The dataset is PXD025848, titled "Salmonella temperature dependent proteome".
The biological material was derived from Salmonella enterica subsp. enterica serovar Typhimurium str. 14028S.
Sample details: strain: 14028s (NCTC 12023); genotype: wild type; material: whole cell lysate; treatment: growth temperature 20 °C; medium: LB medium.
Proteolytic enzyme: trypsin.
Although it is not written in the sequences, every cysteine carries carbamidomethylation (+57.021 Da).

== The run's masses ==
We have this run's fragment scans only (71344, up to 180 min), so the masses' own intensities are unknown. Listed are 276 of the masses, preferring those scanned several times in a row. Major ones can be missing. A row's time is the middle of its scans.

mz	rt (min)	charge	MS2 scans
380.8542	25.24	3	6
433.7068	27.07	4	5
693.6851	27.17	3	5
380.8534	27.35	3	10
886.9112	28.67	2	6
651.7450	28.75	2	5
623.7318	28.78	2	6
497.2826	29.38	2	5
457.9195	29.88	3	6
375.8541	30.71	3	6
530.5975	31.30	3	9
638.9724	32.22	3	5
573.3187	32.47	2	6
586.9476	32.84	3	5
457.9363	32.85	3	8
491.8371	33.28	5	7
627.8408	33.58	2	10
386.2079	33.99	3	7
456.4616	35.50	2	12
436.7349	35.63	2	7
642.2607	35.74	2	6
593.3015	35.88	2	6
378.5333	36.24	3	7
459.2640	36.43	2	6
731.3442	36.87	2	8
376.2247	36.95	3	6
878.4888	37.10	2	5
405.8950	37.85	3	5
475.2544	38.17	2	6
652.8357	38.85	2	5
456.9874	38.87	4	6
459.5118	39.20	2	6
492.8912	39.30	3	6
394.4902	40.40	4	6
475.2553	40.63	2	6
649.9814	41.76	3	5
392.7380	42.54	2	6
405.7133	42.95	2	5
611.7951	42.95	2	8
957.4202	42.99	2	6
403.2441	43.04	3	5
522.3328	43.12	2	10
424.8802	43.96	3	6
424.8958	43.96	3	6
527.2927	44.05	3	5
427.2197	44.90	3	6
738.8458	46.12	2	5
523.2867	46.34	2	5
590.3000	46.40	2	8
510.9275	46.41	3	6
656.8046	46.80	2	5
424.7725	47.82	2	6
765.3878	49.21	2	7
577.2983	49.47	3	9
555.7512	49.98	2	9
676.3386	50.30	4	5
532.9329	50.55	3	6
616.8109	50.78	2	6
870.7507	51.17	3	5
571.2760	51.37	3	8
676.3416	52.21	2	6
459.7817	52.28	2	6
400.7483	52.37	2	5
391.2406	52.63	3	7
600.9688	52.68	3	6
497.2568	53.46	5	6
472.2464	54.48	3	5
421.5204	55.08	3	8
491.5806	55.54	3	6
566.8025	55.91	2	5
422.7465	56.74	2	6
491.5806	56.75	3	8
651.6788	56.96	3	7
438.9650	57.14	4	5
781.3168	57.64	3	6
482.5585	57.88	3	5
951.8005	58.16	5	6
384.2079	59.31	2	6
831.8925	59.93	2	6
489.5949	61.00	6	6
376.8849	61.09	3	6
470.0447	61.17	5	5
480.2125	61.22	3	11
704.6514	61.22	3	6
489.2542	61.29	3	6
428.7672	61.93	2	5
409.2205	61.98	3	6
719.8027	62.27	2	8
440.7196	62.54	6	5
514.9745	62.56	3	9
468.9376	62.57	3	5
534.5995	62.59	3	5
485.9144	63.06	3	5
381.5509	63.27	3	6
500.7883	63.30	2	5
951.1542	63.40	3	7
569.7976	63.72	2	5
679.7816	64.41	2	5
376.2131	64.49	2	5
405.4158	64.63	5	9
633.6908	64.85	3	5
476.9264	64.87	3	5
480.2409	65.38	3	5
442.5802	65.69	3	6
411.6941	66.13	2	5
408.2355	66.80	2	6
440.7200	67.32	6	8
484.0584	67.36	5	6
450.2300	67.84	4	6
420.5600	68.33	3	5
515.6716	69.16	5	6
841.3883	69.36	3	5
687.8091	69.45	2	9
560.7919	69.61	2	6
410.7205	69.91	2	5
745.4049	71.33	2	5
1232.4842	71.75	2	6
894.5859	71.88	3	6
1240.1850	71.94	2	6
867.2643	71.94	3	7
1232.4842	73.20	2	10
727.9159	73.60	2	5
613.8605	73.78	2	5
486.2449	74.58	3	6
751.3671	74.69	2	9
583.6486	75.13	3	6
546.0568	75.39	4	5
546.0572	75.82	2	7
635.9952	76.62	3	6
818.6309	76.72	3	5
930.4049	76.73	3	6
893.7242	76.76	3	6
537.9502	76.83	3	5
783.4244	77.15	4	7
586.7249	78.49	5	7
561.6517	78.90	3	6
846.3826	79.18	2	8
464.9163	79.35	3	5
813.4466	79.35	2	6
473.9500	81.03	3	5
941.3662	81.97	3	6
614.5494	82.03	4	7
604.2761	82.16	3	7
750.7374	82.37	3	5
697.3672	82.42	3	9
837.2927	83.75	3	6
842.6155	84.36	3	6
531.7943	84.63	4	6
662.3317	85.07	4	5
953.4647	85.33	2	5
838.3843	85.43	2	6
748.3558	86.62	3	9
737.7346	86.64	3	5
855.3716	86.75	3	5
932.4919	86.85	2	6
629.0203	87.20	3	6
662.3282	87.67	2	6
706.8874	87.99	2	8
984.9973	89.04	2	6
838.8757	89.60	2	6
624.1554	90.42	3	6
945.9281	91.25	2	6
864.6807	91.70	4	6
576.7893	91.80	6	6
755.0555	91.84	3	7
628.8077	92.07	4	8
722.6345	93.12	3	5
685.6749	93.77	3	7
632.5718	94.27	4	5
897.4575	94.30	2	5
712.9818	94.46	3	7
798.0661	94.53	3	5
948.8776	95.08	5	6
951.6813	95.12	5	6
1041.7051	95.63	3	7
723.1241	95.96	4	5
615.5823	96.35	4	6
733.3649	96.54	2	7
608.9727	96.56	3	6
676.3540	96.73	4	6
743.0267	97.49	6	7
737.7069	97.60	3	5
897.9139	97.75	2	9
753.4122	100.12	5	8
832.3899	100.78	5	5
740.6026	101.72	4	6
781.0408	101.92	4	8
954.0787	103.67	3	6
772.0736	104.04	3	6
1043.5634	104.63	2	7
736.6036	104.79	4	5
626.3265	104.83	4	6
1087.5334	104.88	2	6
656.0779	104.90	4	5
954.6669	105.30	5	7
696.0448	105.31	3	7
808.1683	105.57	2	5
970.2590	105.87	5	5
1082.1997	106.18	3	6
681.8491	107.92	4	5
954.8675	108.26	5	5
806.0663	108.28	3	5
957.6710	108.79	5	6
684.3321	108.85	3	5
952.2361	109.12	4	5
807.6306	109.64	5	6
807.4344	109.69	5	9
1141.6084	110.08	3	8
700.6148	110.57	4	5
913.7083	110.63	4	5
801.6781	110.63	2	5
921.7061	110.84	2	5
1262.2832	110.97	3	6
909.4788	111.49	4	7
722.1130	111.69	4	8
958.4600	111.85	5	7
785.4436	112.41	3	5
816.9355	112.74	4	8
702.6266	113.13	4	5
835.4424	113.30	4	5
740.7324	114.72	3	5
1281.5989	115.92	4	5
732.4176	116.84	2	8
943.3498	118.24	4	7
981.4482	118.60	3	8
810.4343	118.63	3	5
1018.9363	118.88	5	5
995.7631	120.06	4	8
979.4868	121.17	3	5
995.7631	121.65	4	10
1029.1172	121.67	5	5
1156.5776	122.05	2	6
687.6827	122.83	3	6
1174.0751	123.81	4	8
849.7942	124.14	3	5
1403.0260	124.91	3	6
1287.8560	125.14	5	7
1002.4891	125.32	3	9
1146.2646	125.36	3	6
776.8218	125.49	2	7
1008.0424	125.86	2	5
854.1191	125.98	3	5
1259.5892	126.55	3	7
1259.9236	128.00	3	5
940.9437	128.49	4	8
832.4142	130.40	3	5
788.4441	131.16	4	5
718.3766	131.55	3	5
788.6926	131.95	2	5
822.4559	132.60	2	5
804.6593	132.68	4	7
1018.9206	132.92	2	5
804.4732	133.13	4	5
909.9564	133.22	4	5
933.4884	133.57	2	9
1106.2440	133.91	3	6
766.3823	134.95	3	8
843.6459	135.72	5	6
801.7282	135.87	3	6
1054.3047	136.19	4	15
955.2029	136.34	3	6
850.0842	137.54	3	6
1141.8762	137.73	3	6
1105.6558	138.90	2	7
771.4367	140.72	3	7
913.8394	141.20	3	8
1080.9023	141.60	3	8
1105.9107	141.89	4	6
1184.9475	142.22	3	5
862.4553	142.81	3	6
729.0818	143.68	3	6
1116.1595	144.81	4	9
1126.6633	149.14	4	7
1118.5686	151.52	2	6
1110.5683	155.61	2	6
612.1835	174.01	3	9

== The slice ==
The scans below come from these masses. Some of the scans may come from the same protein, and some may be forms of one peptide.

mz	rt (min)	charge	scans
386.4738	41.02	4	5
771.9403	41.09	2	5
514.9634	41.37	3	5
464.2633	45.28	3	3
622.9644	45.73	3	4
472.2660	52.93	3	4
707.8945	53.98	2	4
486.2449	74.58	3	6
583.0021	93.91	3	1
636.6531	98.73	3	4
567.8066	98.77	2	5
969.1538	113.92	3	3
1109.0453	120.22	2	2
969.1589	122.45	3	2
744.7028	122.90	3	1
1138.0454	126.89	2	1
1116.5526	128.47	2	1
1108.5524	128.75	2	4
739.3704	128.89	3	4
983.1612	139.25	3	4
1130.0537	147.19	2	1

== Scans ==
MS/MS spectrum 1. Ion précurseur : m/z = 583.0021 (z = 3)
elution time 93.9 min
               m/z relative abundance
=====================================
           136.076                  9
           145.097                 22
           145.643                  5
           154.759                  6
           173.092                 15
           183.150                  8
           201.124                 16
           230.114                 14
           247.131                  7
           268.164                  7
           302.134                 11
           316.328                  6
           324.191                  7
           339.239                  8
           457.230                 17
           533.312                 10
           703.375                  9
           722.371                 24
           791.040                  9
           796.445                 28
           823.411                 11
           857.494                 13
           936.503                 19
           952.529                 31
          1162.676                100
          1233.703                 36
Annotated peaks: a2 145.097, b2 173.092, VT internal 201.124, PLG internal 268.164, b3 302.134, y10(2+) 533.312, y7 796.445, y9 952.529, y11 1162.676, y12 1233.703
Likeliest peptide: TAEVLAPLGVNVTGIHR - 0.85

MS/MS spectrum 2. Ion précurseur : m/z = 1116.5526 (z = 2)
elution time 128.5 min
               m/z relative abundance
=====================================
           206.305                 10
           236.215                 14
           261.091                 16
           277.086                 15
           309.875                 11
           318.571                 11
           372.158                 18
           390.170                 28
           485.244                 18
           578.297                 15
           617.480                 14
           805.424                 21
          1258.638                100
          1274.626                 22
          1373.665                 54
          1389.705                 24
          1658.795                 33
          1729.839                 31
Annotated peaks: b2 277.086, b3-H2O 372.158, b3 390.170, b4-H2O 485.244, y6 578.297, y8 805.424, y12 1258.638, y13 1373.665, y16 1658.795, y17 1729.839
Likeliest peptide: EM[+15.9949]LIADGIDPNELLNSMAAAK - 0.90

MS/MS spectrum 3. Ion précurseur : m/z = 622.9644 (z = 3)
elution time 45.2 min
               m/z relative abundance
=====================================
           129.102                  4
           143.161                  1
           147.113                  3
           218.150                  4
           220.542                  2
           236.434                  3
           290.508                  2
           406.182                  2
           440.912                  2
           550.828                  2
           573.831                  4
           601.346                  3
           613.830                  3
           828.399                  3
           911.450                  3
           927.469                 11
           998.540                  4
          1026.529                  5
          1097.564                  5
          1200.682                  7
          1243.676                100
Annotated peaks: none
Likeliest peptide: unidentified

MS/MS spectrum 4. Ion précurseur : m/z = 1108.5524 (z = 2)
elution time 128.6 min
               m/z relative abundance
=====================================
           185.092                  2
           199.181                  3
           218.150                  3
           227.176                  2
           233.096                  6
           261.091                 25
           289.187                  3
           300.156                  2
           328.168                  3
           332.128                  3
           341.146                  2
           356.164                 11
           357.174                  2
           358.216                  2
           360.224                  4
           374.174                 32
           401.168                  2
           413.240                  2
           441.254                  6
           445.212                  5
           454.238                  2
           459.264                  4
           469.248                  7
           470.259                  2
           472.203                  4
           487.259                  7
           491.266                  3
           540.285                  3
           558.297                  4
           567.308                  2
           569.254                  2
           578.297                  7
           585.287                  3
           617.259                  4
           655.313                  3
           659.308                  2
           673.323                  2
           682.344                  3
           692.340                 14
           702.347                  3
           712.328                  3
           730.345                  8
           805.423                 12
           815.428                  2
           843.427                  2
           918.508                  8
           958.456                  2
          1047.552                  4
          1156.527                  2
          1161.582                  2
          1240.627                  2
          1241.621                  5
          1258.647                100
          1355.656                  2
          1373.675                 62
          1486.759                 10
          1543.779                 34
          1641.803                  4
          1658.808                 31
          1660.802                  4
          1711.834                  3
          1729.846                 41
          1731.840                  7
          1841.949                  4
Relative to scan 2, this peptide measures about 16.00 Da lighter. The peaks in common include scan 2's y6, y8, y12, y13, y16 and y17. Moved by the same mass: scan 2's b2 to 261.091, b3 to 374.174.
Annotated peaks: LI-CO internal 199.181, y2 218.150, LI internal 227.176, a2 233.096, b2 261.091, y3 289.187, IAD internal 300.156, PNE internal 341.146, b3-H2O 356.164, MLI internal 358.216, y4 360.224, b3 374.174, DGID internal 401.168, LIAD internal 413.240, a4 459.264, b4-H2O 469.248, NELL internal 470.259, b4 487.259, y5 491.266, b5-H2O 540.285, b5 558.297, y6 578.297, b6-H2O 655.313, b6 673.323, y7 692.340, a7 702.347, b7-H2O 712.328, b7 730.345, y8 805.423, b8 843.427, y9 918.508, b9 958.456, y10 1047.552, y12-H2O 1240.627, y12-NH3 1241.621, y12 1258.647, y13-H2O 1355.656, y13 1373.675, y14 1486.759, y15 1543.779, y16 1658.808, y17-H2O 1711.834, y17 1729.846
Likeliest peptide: EMLIADGIDPNELLNSMAAAK - 0.99

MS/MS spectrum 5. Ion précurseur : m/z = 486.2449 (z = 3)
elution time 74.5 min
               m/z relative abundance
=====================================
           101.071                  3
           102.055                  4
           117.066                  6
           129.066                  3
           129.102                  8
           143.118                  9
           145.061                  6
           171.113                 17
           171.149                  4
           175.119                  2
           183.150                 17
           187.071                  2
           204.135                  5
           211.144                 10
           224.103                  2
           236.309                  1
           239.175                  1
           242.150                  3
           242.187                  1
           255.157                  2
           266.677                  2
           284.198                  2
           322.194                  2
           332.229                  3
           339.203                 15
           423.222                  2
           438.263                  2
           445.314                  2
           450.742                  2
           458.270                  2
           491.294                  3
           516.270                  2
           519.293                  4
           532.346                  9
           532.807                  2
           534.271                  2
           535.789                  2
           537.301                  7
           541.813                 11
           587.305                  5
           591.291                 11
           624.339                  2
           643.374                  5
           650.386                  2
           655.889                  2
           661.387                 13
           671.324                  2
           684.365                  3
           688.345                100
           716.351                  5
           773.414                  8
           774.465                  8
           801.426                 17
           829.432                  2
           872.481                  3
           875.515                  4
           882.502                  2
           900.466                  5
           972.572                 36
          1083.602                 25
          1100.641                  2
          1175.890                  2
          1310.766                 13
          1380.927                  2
Annotated peaks: a2 101.071, immonium E 102.055, b2 129.066, y8(2+) 450.742, y4 516.270, y10(2+) 535.789, y5 587.305, y6 716.351, y7 829.432, y8 900.466
Likeliest peptide: AGEEAVALEAGHRF - 0.90
Likely co-fragmented peptide: GSPIQPTLESLKGK (3+, m/z 485.61): b2 145.061, y2 204.135, y3 332.229, y4 445.314, y5 532.346, y6 661.387, y9 972.572, y10 1100.641, y12 1310.766

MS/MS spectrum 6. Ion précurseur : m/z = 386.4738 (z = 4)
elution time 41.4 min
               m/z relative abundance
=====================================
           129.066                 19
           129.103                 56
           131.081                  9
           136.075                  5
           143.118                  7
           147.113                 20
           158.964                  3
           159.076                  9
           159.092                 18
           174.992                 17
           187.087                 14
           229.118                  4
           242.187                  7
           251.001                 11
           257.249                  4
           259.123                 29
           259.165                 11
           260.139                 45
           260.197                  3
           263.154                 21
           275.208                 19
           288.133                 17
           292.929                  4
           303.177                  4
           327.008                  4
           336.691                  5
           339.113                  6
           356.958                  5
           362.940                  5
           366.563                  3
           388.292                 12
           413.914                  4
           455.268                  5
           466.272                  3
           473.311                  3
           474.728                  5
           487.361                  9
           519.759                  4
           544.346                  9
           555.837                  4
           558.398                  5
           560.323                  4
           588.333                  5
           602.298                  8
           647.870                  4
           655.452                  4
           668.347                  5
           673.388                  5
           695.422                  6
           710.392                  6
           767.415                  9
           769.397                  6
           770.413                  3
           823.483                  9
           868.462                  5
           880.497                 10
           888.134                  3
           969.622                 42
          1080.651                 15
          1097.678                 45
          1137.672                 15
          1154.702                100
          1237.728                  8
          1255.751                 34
Annotated peaks: y1-H2O 129.103, TG-CO internal 131.081, y1 147.113, TG internal 159.076, immonium W 159.092, IK internal 242.187, a2 260.139, y2 275.208, b2 288.133, y10(3+) 366.563, y3 388.292, y4 487.361, b10-H2O(2+) 519.759, y5 558.398, y6 655.452, y9 969.622, y10-NH3 1080.651, y10 1097.678, y11-NH3 1137.672, y11 1154.702, y12-H2O 1237.728, y12 1255.751
Likeliest peptide: TWTGQGRTPAVIKK - 0.99

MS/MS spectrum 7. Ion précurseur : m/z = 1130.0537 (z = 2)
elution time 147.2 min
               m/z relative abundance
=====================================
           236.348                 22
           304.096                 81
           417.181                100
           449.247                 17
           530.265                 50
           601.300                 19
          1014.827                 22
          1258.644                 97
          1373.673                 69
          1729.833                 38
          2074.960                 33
Annotated peaks: b2 304.096, b3 417.181, b4 530.265, b5 601.300, y12 1258.644, y13 1373.673, y17 1729.833
Likeliest peptide: [+43.0058]-EMLIADGIDPNELLNSMAAAK - 0.40

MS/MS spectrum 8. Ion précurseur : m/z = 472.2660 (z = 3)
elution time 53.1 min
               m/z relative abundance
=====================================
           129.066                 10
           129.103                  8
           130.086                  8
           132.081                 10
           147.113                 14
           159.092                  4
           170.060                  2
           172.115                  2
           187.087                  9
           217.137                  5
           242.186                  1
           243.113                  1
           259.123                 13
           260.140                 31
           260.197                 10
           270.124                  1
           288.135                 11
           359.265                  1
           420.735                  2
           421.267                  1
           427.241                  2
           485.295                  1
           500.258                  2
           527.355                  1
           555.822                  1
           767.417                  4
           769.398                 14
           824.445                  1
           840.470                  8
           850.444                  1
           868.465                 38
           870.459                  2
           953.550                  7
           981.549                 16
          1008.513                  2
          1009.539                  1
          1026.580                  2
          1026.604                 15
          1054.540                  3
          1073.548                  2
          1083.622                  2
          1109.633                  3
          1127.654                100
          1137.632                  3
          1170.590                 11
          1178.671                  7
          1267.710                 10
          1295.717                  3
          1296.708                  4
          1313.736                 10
Compared with scan 6, the neutral mass is about 128.09 Da lighter. Shared peaks include that scan's b2 and y1. Moved by the same mass: scan 6's y3 to 260.197 (y2 here), y4 to 359.265 (y3 here), y6 to 527.355 (y5 here), y11 to 1026.604 (y10 here), y12 to 1127.654 (y11 here).
Annotated peaks: y1-H2O 129.103, y1-NH3 130.086, y1 147.113, immonium W 159.092, y2-H2O 242.186, a2 260.140, y2 260.197, b2-H2O 270.124, b2 288.135, y3 359.265, y8(2+) 421.267, y9(2+) 485.295, y5 527.355, y11-NH3(2+) 555.822, y10 1026.604, y11-H2O 1109.633, y11 1127.654, y12-H2O 1295.717, y12-NH3 1296.708, y12 1313.736
Likeliest peptide: TWTGQGRTPAVIK - 0.99

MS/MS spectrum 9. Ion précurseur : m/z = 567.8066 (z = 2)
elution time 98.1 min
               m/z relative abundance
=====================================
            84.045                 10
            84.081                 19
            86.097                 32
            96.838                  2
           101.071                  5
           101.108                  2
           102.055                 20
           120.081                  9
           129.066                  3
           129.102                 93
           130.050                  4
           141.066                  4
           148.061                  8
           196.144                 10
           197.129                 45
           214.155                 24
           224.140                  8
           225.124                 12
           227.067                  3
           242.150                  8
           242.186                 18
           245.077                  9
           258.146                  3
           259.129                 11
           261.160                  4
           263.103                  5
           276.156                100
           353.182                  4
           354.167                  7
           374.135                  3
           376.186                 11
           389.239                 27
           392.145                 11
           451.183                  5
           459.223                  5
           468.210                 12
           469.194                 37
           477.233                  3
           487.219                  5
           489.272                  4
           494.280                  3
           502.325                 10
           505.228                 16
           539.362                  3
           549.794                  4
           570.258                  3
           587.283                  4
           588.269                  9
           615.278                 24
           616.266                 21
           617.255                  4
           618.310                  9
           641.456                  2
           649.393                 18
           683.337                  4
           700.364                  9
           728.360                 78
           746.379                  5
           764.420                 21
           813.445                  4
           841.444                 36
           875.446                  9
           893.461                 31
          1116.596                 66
Annotated peaks: immonium E-H2O 84.045, immonium K-NH3 84.081, immonium L/I 86.097, a1 101.071, immonium K 101.108, immonium E 102.055, immonium F 120.081, y1-H2O 130.050, y1 148.061, a2 214.155, b2-H2O 224.140, b2-NH3 225.124, ED-H2O internal 227.067, b2 242.150, IK internal 242.186, ED internal 245.077, y2-H2O 258.146, y2-NH3 259.129, FL internal 261.160, DF internal 263.103, y2 276.156, b3-H2O 353.182, b3-NH3 354.167, EDF-H2O internal 374.135, DFL internal 376.186, y3 389.239, EDF internal 392.145, b4-H2O 468.210, b4-NH3 469.194, DFLI internal 489.272, b8(2+) 494.280, y4 502.325, LEDF internal 505.228, b5-H2O 615.278, b5-NH3 616.266, y5 649.393, b6-H2O 728.360, b6 746.379, y6 764.420, b7-H2O 841.444, y7-H2O 875.446, y7 893.461
Likeliest peptide: QLEDFLIKE - 0.99

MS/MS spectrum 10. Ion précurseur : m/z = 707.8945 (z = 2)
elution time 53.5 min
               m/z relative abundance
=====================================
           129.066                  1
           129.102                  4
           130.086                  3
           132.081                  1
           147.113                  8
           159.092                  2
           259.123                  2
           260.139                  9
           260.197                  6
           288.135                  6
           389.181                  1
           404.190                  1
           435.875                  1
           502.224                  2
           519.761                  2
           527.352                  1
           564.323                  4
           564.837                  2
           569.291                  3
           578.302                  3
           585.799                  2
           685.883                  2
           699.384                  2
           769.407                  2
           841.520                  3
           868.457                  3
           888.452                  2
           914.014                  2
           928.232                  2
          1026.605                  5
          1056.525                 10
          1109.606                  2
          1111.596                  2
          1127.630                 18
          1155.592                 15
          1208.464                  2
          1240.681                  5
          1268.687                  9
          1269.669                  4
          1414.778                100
The same neutral mass as scan 8, at another charge and at about the same time. The peaks in common include scan 8's b2, y1, y2, y5 and y10.
Annotated peaks: y1-H2O 129.102, y1-NH3 130.086, y1 147.113, immonium W 159.092, a2 260.139, y2 260.197, b2 288.135, b3 389.181, b10-H2O(2+) 519.761, y5 527.352, y11(2+) 564.323, b11-H2O(2+) 569.291, b11(2+) 578.302, prec-NH3(2+) 699.384, y8 841.520, y10 1026.605, b10 1056.525, b11 1155.592, a12 1240.681, b12 1268.687, prec 1414.778
Likeliest peptide: TWTGQGRTPAVIK - 0.99

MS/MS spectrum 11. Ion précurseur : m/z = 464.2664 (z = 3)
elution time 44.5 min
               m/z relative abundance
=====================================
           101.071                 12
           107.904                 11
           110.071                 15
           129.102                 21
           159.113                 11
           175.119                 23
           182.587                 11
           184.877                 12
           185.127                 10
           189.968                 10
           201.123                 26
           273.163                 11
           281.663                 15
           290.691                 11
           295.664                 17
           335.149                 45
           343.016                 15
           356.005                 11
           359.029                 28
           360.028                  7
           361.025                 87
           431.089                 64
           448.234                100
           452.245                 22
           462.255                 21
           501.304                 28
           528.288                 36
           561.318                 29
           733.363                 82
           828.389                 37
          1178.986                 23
Annotated peaks: none
Likeliest peptide: unknown

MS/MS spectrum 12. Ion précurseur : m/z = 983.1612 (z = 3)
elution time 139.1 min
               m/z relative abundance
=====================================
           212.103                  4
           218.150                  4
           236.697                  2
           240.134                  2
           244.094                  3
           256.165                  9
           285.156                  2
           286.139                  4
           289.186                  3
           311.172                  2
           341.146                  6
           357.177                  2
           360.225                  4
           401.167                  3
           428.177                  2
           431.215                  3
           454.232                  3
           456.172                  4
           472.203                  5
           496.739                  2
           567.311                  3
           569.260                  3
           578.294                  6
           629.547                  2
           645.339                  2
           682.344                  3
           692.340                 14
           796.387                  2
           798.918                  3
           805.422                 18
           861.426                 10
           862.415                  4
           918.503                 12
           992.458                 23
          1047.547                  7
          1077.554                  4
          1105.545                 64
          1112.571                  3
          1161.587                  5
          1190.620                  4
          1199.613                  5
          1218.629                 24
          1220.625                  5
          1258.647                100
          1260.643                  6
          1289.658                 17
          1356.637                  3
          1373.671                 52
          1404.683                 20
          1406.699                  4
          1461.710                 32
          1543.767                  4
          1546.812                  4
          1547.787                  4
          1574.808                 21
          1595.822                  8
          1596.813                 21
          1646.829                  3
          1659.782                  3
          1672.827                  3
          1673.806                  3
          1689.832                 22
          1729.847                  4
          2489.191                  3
Compared with scan 4, the neutral mass is about 731.37 Da heavier. Shared peaks include that scan's y7, y8, y9, y10, y12, y13, y15 and y17. Shifted by that mass: scan 4's b2 to 992.458 (b7 here), b3 to 1105.545 (b8 here), b4 to 1218.629 (b9 here), b5 to 1289.658 (b10 here), b6 to 1404.683 (b11 here).
Annotated peaks: PN internal 212.103, y2 218.150, NE internal 244.094, b2 285.156, DGI internal 286.139, y3 289.186, PNE internal 341.146, NEL internal 357.177, y4 360.225, DGID internal 401.167, b6(2+) 431.215, PNEL internal 454.232, DPNE internal 456.172, b7(2+) 496.739, PNELL internal 567.311, y6 578.294, b10(2+) 645.339, y7 692.340, y8 805.422, b6 861.426, y9 918.503, b7 992.458, y10 1047.547, a8 1077.554, b8 1105.545, y11 1161.587, b9 1218.629, y12 1258.647, b10 1289.658, y13-NH3 1356.637, y13 1373.671, b11 1404.683, b12 1461.710, y15 1543.767, a13 1546.812, b13 1574.808, b14-NH3 1672.827, b14 1689.832, y17 1729.847
Likeliest peptide: [+43.0058]-LQQYREMLIADGIDPNELLNSMAAAK - 0.85

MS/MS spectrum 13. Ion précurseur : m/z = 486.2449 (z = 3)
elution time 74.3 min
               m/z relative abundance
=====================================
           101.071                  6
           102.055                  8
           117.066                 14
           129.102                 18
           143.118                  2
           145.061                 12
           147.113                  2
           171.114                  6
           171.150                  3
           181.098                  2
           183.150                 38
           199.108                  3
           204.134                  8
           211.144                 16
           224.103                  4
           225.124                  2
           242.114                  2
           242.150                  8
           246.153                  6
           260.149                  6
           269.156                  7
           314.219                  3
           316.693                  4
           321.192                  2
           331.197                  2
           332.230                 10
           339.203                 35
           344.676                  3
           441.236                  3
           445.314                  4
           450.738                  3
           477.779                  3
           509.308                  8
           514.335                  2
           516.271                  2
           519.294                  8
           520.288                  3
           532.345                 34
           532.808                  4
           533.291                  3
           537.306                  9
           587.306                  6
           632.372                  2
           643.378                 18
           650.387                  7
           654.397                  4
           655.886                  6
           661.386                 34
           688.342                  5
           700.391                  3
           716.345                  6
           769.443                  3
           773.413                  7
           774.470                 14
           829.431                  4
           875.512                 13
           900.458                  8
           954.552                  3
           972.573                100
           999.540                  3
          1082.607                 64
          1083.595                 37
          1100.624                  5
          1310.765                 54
The same precursor as scan 5 and at about the same time. The peaks in common include that scan's y4, y5, y6, y7, y8 and y8(2+).
Annotated peaks: a2 101.071, immonium E 102.055, y3-H2O 441.236, y8(2+) 450.738, y4 516.271, y5 587.306, y6 716.345, y7 829.431, y8 900.458, y9 999.540
Likeliest peptide: AGEEAVALEAGHRF - 0.90
Likely co-fragmented peptide: GSPIQPTLESLKGK (3+, m/z 485.61): b2 145.061, y1 147.113, y2 204.134, b3 242.114, y3 332.230, y4 445.314, y5 532.345, y6 661.386, y7 774.470, y9 972.573, y10 1100.624, y12 1310.765

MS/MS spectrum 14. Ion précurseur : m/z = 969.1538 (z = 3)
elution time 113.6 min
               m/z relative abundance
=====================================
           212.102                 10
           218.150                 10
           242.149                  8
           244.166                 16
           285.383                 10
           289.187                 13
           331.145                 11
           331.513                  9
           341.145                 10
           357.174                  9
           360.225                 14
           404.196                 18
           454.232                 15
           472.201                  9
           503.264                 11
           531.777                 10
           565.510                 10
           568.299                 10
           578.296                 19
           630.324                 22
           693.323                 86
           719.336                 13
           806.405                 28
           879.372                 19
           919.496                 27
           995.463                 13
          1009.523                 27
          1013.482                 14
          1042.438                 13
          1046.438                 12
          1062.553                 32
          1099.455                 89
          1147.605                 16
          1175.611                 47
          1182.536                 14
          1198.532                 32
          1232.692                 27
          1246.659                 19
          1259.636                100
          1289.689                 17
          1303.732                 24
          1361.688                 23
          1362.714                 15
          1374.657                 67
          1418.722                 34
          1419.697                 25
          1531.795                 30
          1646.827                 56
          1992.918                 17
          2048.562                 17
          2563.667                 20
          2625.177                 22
Compared with scan 12, this peptide measures about 42.02 Da lighter. Recurring here: scan 12's y2, y3, y4 and y6.
Annotated peaks: PN internal 212.102, y2 218.150, b2 242.149, y3 289.187, PNE internal 341.145, NEL internal 357.174, y4 360.225, PNEL internal 454.232, b8(2+) 531.777, y6 578.296, y12(2+) 630.324, y7 693.323, y8 806.405, y9 919.496, b8 1062.553, b9 1175.611, b10 1246.659, y12 1259.636, b11 1361.688, y13 1374.657, b12 1418.722, b13 1531.795, b14 1646.827
Likeliest peptide: LQQYREMLIADGIDPNELLN[+0.9840]SMAAAK - 0.99

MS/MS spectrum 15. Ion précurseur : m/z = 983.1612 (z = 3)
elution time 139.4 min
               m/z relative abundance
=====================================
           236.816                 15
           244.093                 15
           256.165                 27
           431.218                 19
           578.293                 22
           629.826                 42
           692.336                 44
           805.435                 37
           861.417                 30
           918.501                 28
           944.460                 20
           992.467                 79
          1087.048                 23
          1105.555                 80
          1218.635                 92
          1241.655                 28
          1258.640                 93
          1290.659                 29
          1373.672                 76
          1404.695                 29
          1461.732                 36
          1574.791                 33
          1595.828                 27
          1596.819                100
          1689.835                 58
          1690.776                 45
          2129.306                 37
Annotated peaks: NE internal 244.093, b6(2+) 431.218, y6 578.293, y12(2+) 629.826, y7 692.336, y8 805.435, b6 861.417, y9 918.501, b7 992.467, b8 1105.555, b9 1218.635, y12 1258.640, y13 1373.672, b11 1404.695, b12 1461.732, b13 1574.791, b14 1689.835
Likeliest peptide: [+43.0058]-LQQYREMLIADGIDPNELLNSMAAAK - 0.25

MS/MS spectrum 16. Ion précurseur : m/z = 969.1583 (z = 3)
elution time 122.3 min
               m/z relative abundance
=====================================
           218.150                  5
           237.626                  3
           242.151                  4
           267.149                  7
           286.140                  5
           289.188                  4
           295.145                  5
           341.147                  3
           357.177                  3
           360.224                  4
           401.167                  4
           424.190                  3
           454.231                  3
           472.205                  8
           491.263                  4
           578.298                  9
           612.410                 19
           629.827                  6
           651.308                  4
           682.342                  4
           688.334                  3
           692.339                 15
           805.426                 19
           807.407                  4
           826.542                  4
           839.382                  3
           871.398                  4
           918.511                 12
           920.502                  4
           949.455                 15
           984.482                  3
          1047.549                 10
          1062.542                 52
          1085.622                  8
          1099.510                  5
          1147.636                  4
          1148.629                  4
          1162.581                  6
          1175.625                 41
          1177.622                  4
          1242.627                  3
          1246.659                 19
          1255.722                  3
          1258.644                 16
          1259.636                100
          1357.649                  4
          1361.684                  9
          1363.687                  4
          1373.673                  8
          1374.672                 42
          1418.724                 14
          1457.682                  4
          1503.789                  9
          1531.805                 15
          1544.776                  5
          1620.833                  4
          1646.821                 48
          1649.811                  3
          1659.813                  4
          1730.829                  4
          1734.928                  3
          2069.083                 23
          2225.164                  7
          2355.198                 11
Same precursor as scan 14, but 9 min later. A modification may sit on another residue here, which would move the fragments between the two sites. Shared peaks include that scan's b13, b14, y2, y3, y4, y6, y12 and y13.
Annotated peaks: y2 218.150, y5-NH3(2+) 237.626, b2 242.151, DGI internal 286.140, y3 289.188, IADG internal 357.177, y4 360.224, DGID internal 401.167, y5 491.263, y6 578.298, PN[+0.9840]ELLN internal 682.342, y7 692.339, y8 805.426, y9 918.511, b7 949.455, y10 1047.549, b8 1062.542, a9 1147.636, y11 1162.581, b9 1175.625, b10 1246.659, y12 1259.636, y13-NH3 1357.649, b11 1361.684, y13 1374.672, b12 1418.724, b13 1531.805, y15 1544.776, b14 1646.821, y16 1659.813, y17 1730.829, y22-H2O 2355.198
Likeliest peptide: LQQYREMLIADGIDPN[+0.9840]ELLNSMAAAK - 0.95; else LQQYREMLIADGIDPNELLNSMAAAK as its M+1 isotope - 0.05

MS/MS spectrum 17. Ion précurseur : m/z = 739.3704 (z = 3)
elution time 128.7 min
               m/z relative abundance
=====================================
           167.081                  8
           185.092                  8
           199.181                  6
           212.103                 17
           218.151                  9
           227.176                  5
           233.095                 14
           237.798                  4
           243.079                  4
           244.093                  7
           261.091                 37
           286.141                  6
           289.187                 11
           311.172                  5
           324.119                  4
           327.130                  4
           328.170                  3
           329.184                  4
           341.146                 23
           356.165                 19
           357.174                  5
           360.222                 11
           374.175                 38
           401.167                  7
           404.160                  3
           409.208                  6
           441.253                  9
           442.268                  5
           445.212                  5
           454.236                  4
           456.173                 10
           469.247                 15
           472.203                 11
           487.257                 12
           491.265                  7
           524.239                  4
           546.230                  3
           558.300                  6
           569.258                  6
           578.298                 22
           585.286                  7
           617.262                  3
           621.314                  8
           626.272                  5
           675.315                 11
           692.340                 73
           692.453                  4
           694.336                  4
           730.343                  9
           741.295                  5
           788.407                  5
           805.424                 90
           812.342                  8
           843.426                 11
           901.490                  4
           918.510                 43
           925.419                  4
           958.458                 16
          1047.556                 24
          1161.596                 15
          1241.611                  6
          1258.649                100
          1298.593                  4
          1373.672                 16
The same neutral mass as scan 4, in a different charge state and at about the same time. The peaks in common include scan 4's y5, y6, y7, y8, y9, y10, y12 and y13.
Annotated peaks: LI-CO internal 199.181, PN internal 212.103, y2 218.151, LI internal 227.176, a2 233.095, b2-H2O 243.079, NE internal 244.093, b2 261.091, DGI internal 286.141, y3 289.187, DPN internal 327.130, PNE internal 341.146, b3-H2O 356.165, NEL internal 357.174, y4 360.222, b3 374.175, DGID internal 401.167, NSMA internal 404.160, DPNE internal 456.173, b4-H2O 469.247, b4 487.257, y5 491.265, b5 558.300, y6 578.298, y12-NH3(2+) 621.314, y7-NH3 675.315, y7 692.340, b7 730.343, y8-NH3 788.407, y8 805.424, b8 843.426, y9-NH3 901.490, y9 918.510, b9 958.458, y10 1047.556, y11 1161.596, y12-NH3 1241.611, y12 1258.649, b12 1298.593, y13 1373.672
Likeliest peptide: EMLIADGIDPNELLNSMAAAK - 0.99

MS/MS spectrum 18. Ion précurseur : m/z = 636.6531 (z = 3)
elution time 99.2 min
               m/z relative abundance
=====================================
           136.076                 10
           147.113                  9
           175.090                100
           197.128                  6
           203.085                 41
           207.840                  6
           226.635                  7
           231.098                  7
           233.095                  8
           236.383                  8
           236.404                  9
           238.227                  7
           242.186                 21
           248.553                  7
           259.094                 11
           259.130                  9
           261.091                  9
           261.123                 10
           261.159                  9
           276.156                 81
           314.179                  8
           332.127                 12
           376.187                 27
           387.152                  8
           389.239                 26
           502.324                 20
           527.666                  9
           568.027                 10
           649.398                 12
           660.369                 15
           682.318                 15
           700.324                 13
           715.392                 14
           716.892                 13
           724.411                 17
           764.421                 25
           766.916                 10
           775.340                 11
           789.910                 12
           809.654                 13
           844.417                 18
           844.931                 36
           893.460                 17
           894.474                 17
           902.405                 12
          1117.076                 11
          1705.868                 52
Compared with scan 9, the neutral mass is about 773.34 Da heavier. Recurring here: that scan's y2, y3, y4, y5, y6 and y7.
Annotated peaks: a2 175.090, b2 203.085, EE-CO internal 231.098, ME-CO internal 233.095, IK internal 242.186, EE internal 259.094, y2-NH3 259.130, ME internal 261.091, FL internal 261.159, y2 276.156, b3 332.127, DFL internal 376.187, EEQ internal 387.152, y3 389.239, y4 502.324, y5 649.398, y11(2+) 660.369, y12-H2O(2+) 715.392, y6 764.421, y14-NH3(2+) 844.931, y7 893.460, b8 902.405, y14 1705.868
Likeliest peptide: AMEEQGKQLEDFLIKE - 0.99

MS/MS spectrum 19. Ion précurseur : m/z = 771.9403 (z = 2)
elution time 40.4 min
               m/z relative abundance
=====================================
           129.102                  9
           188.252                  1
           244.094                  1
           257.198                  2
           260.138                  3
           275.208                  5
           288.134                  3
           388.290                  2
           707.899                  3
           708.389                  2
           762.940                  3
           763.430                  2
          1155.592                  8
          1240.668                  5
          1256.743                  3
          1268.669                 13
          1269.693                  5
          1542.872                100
The same neutral mass as scan 6, in a different charge state. The peaks in common include that scan's b2, y2 and y3.
Annotated peaks: y1-H2O 129.102, y2-H2O 257.198, a2 260.138, y2 275.208, b2 288.134, y3 388.290, prec-H2O(2+) 762.940, prec-NH3(2+) 763.430, b11 1155.592, b12 1268.669, prec 1542.872
Likeliest peptide: TWTGQGRTPAVIKK - 0.60

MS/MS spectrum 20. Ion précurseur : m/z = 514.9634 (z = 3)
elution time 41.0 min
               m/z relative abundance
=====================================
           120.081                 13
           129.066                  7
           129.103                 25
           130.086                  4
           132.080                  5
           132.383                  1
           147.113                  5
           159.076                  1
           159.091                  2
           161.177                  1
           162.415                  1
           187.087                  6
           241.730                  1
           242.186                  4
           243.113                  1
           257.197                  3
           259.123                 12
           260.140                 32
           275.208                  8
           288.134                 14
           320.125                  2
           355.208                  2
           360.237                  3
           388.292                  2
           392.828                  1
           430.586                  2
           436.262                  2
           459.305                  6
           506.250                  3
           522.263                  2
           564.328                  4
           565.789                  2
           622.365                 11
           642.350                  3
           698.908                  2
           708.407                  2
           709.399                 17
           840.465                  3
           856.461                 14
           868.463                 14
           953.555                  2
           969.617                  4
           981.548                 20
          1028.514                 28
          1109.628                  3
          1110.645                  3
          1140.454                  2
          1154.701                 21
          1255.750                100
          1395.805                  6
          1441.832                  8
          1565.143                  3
The same neutral mass as scan 6, in a different charge state and at about the same time. Recurring here: that scan's b2, y1, y2, y3, y9, y11 and y12.
Annotated peaks: y1-H2O 129.103, y1-NH3 130.086, y1 147.113, TG internal 159.076, immonium W 159.091, IK internal 242.186, y2-H2O 257.197, a2 260.140, y2 275.208, b2 288.134, RTP internal 355.208, y3 388.292, y9 969.617, y11 1154.701, y12 1255.750, y13 1441.832
Likeliest peptide: TWTGQGRTPAVIKK - 0.99
Likely co-fragmented peptide: GDFSYVGRK (2+, m/z 514.76): b3 320.125, y3 360.237, y4 459.305, y5 622.365, y6 709.399

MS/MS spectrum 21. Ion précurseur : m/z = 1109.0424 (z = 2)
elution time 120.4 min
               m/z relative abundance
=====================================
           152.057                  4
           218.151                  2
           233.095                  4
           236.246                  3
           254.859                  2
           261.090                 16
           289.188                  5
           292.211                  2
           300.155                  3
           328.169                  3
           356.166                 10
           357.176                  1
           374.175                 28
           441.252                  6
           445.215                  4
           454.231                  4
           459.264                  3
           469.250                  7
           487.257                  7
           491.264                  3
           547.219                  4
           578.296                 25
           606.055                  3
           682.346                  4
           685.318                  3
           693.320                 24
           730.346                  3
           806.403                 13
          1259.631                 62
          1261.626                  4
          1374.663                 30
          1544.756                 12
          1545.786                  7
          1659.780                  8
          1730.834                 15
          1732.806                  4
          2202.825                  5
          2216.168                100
Relative to scan 4, the neutral mass is about 0.98 Da heavier. The peaks in common include that scan's b2, b3, b4, b7, y2, y3, y5 and y6. Moved by the same mass: scan 4's y7 to 693.320, y8 to 806.403, y12 to 1259.631, y13 to 1374.663, y15 to 1544.756.
Annotated peaks: y2 218.151, a2 233.095, b2 261.090, y3 289.188, IAD internal 300.155, b3-H2O 356.166, NEL internal 357.176, b3 374.175, PNEL internal 454.231, a4 459.264, b4-H2O 469.250, b4 487.257, y5 491.264, y6 578.296, PNELLN[+0.9840] internal 682.346, y7 693.320, b7 730.346, y8 806.403, y12 1259.631, y13 1374.663, y15 1544.756, y16 1659.780, y17 1730.834
Likeliest peptide: EMLIADGIDPNELLN[+0.9840]SMAAAK - 0.99

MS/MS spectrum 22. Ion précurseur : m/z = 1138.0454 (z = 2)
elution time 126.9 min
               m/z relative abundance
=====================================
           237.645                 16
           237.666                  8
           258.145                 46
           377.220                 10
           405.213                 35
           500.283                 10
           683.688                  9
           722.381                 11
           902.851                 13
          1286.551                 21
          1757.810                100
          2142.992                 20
Annotated peaks: b3 258.145, a4 377.220, b4 405.213, b5-H2O 500.283, y10 1286.551, y15 1757.810
Likeliest peptide: SAVFIPFAGVTQTWDEYTDK - 0.60

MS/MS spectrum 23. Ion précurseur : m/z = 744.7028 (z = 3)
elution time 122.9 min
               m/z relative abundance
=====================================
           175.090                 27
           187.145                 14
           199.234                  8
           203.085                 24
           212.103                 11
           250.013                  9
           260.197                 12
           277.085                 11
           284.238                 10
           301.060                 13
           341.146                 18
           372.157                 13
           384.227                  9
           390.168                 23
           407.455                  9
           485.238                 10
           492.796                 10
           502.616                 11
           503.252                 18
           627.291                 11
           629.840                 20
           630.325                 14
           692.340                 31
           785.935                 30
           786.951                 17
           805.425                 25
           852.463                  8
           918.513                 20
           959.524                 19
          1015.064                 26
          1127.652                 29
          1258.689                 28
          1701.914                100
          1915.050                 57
Same neutral mass as scan 2, in a different charge state, but 6 min earlier. The peaks in common include scan 2's b2, b3 and y8.
Annotated peaks: b2 277.085, PNE internal 341.146, b3-H2O 372.157, b3 390.168, b4-H2O 485.238, b4 503.252, y7 692.340, y8 805.425, y9 918.513
Likeliest peptide: EM[+15.9949]LIADGIDPNELLNSMAAAK - 0.90

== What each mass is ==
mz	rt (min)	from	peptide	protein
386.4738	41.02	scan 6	TWTGQGRTPAVIKK	hns
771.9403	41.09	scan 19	TWTGQGRTPAVIKK (uncertain)	hns, if the peptide is right
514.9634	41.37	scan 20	TWTGQGRTPAVIKK	hns
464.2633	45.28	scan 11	unlabelled	-
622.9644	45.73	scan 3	unlabelled	-
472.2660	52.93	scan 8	TWTGQGRTPAVIK	hns
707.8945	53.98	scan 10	TWTGQGRTPAVIK	hns
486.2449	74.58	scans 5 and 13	AGEEAVALEAGHRF	pepE
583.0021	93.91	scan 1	TAEVLAPLGVNVTGIHR	pepE
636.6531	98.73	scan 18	AMEEQGKQLEDFLIKE	hns
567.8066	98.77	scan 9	QLEDFLIKE	hns
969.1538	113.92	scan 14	LQQYREMLIADGIDPNELLN[+0.9840]SMAAAK	hns
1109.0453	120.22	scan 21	EMLIADGIDPNELLN[+0.9840]SMAAAK	hns
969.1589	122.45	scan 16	LQQYREMLIADGIDPN[+0.9840]ELLNSMAAAK	hns
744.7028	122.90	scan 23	EM[+15.9949]LIADGIDPNELLNSMAAAK	hns
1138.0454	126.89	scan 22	SAVFIPFAGVTQTWDEYTDK (uncertain)	pepE, if the peptide is right
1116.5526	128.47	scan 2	EM[+15.9949]LIADGIDPNELLNSMAAAK	hns
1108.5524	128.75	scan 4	EMLIADGIDPNELLNSMAAAK	hns
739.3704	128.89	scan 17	EMLIADGIDPNELLNSMAAAK	hns
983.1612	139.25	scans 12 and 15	[+43.0058]-LQQYREMLIADGIDPNELLNSMAAAK	hns
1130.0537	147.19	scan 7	[+43.0058]-EMLIADGIDPNELLNSMAAAK (only a guess)	hns, if the peptide is right

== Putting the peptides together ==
- Scans 1, 5 and 13: 2 peptides of Peptidase E (pepE, P36936). These scans cover residues 53-69 and 216-229 of its 229 residues. Scan 22 may belong here too.
- Scans 2, 4, 6, 8, 9, 10, 12, 14, 16, 17, 18, 20, 21 and 23: 6 peptides of DNA-binding protein H-NS (hns, A0A0F6B244). These scans cover residues 58-83 and 108-137 of its 137 residues. Scans 7, 15 and 19 may belong here too.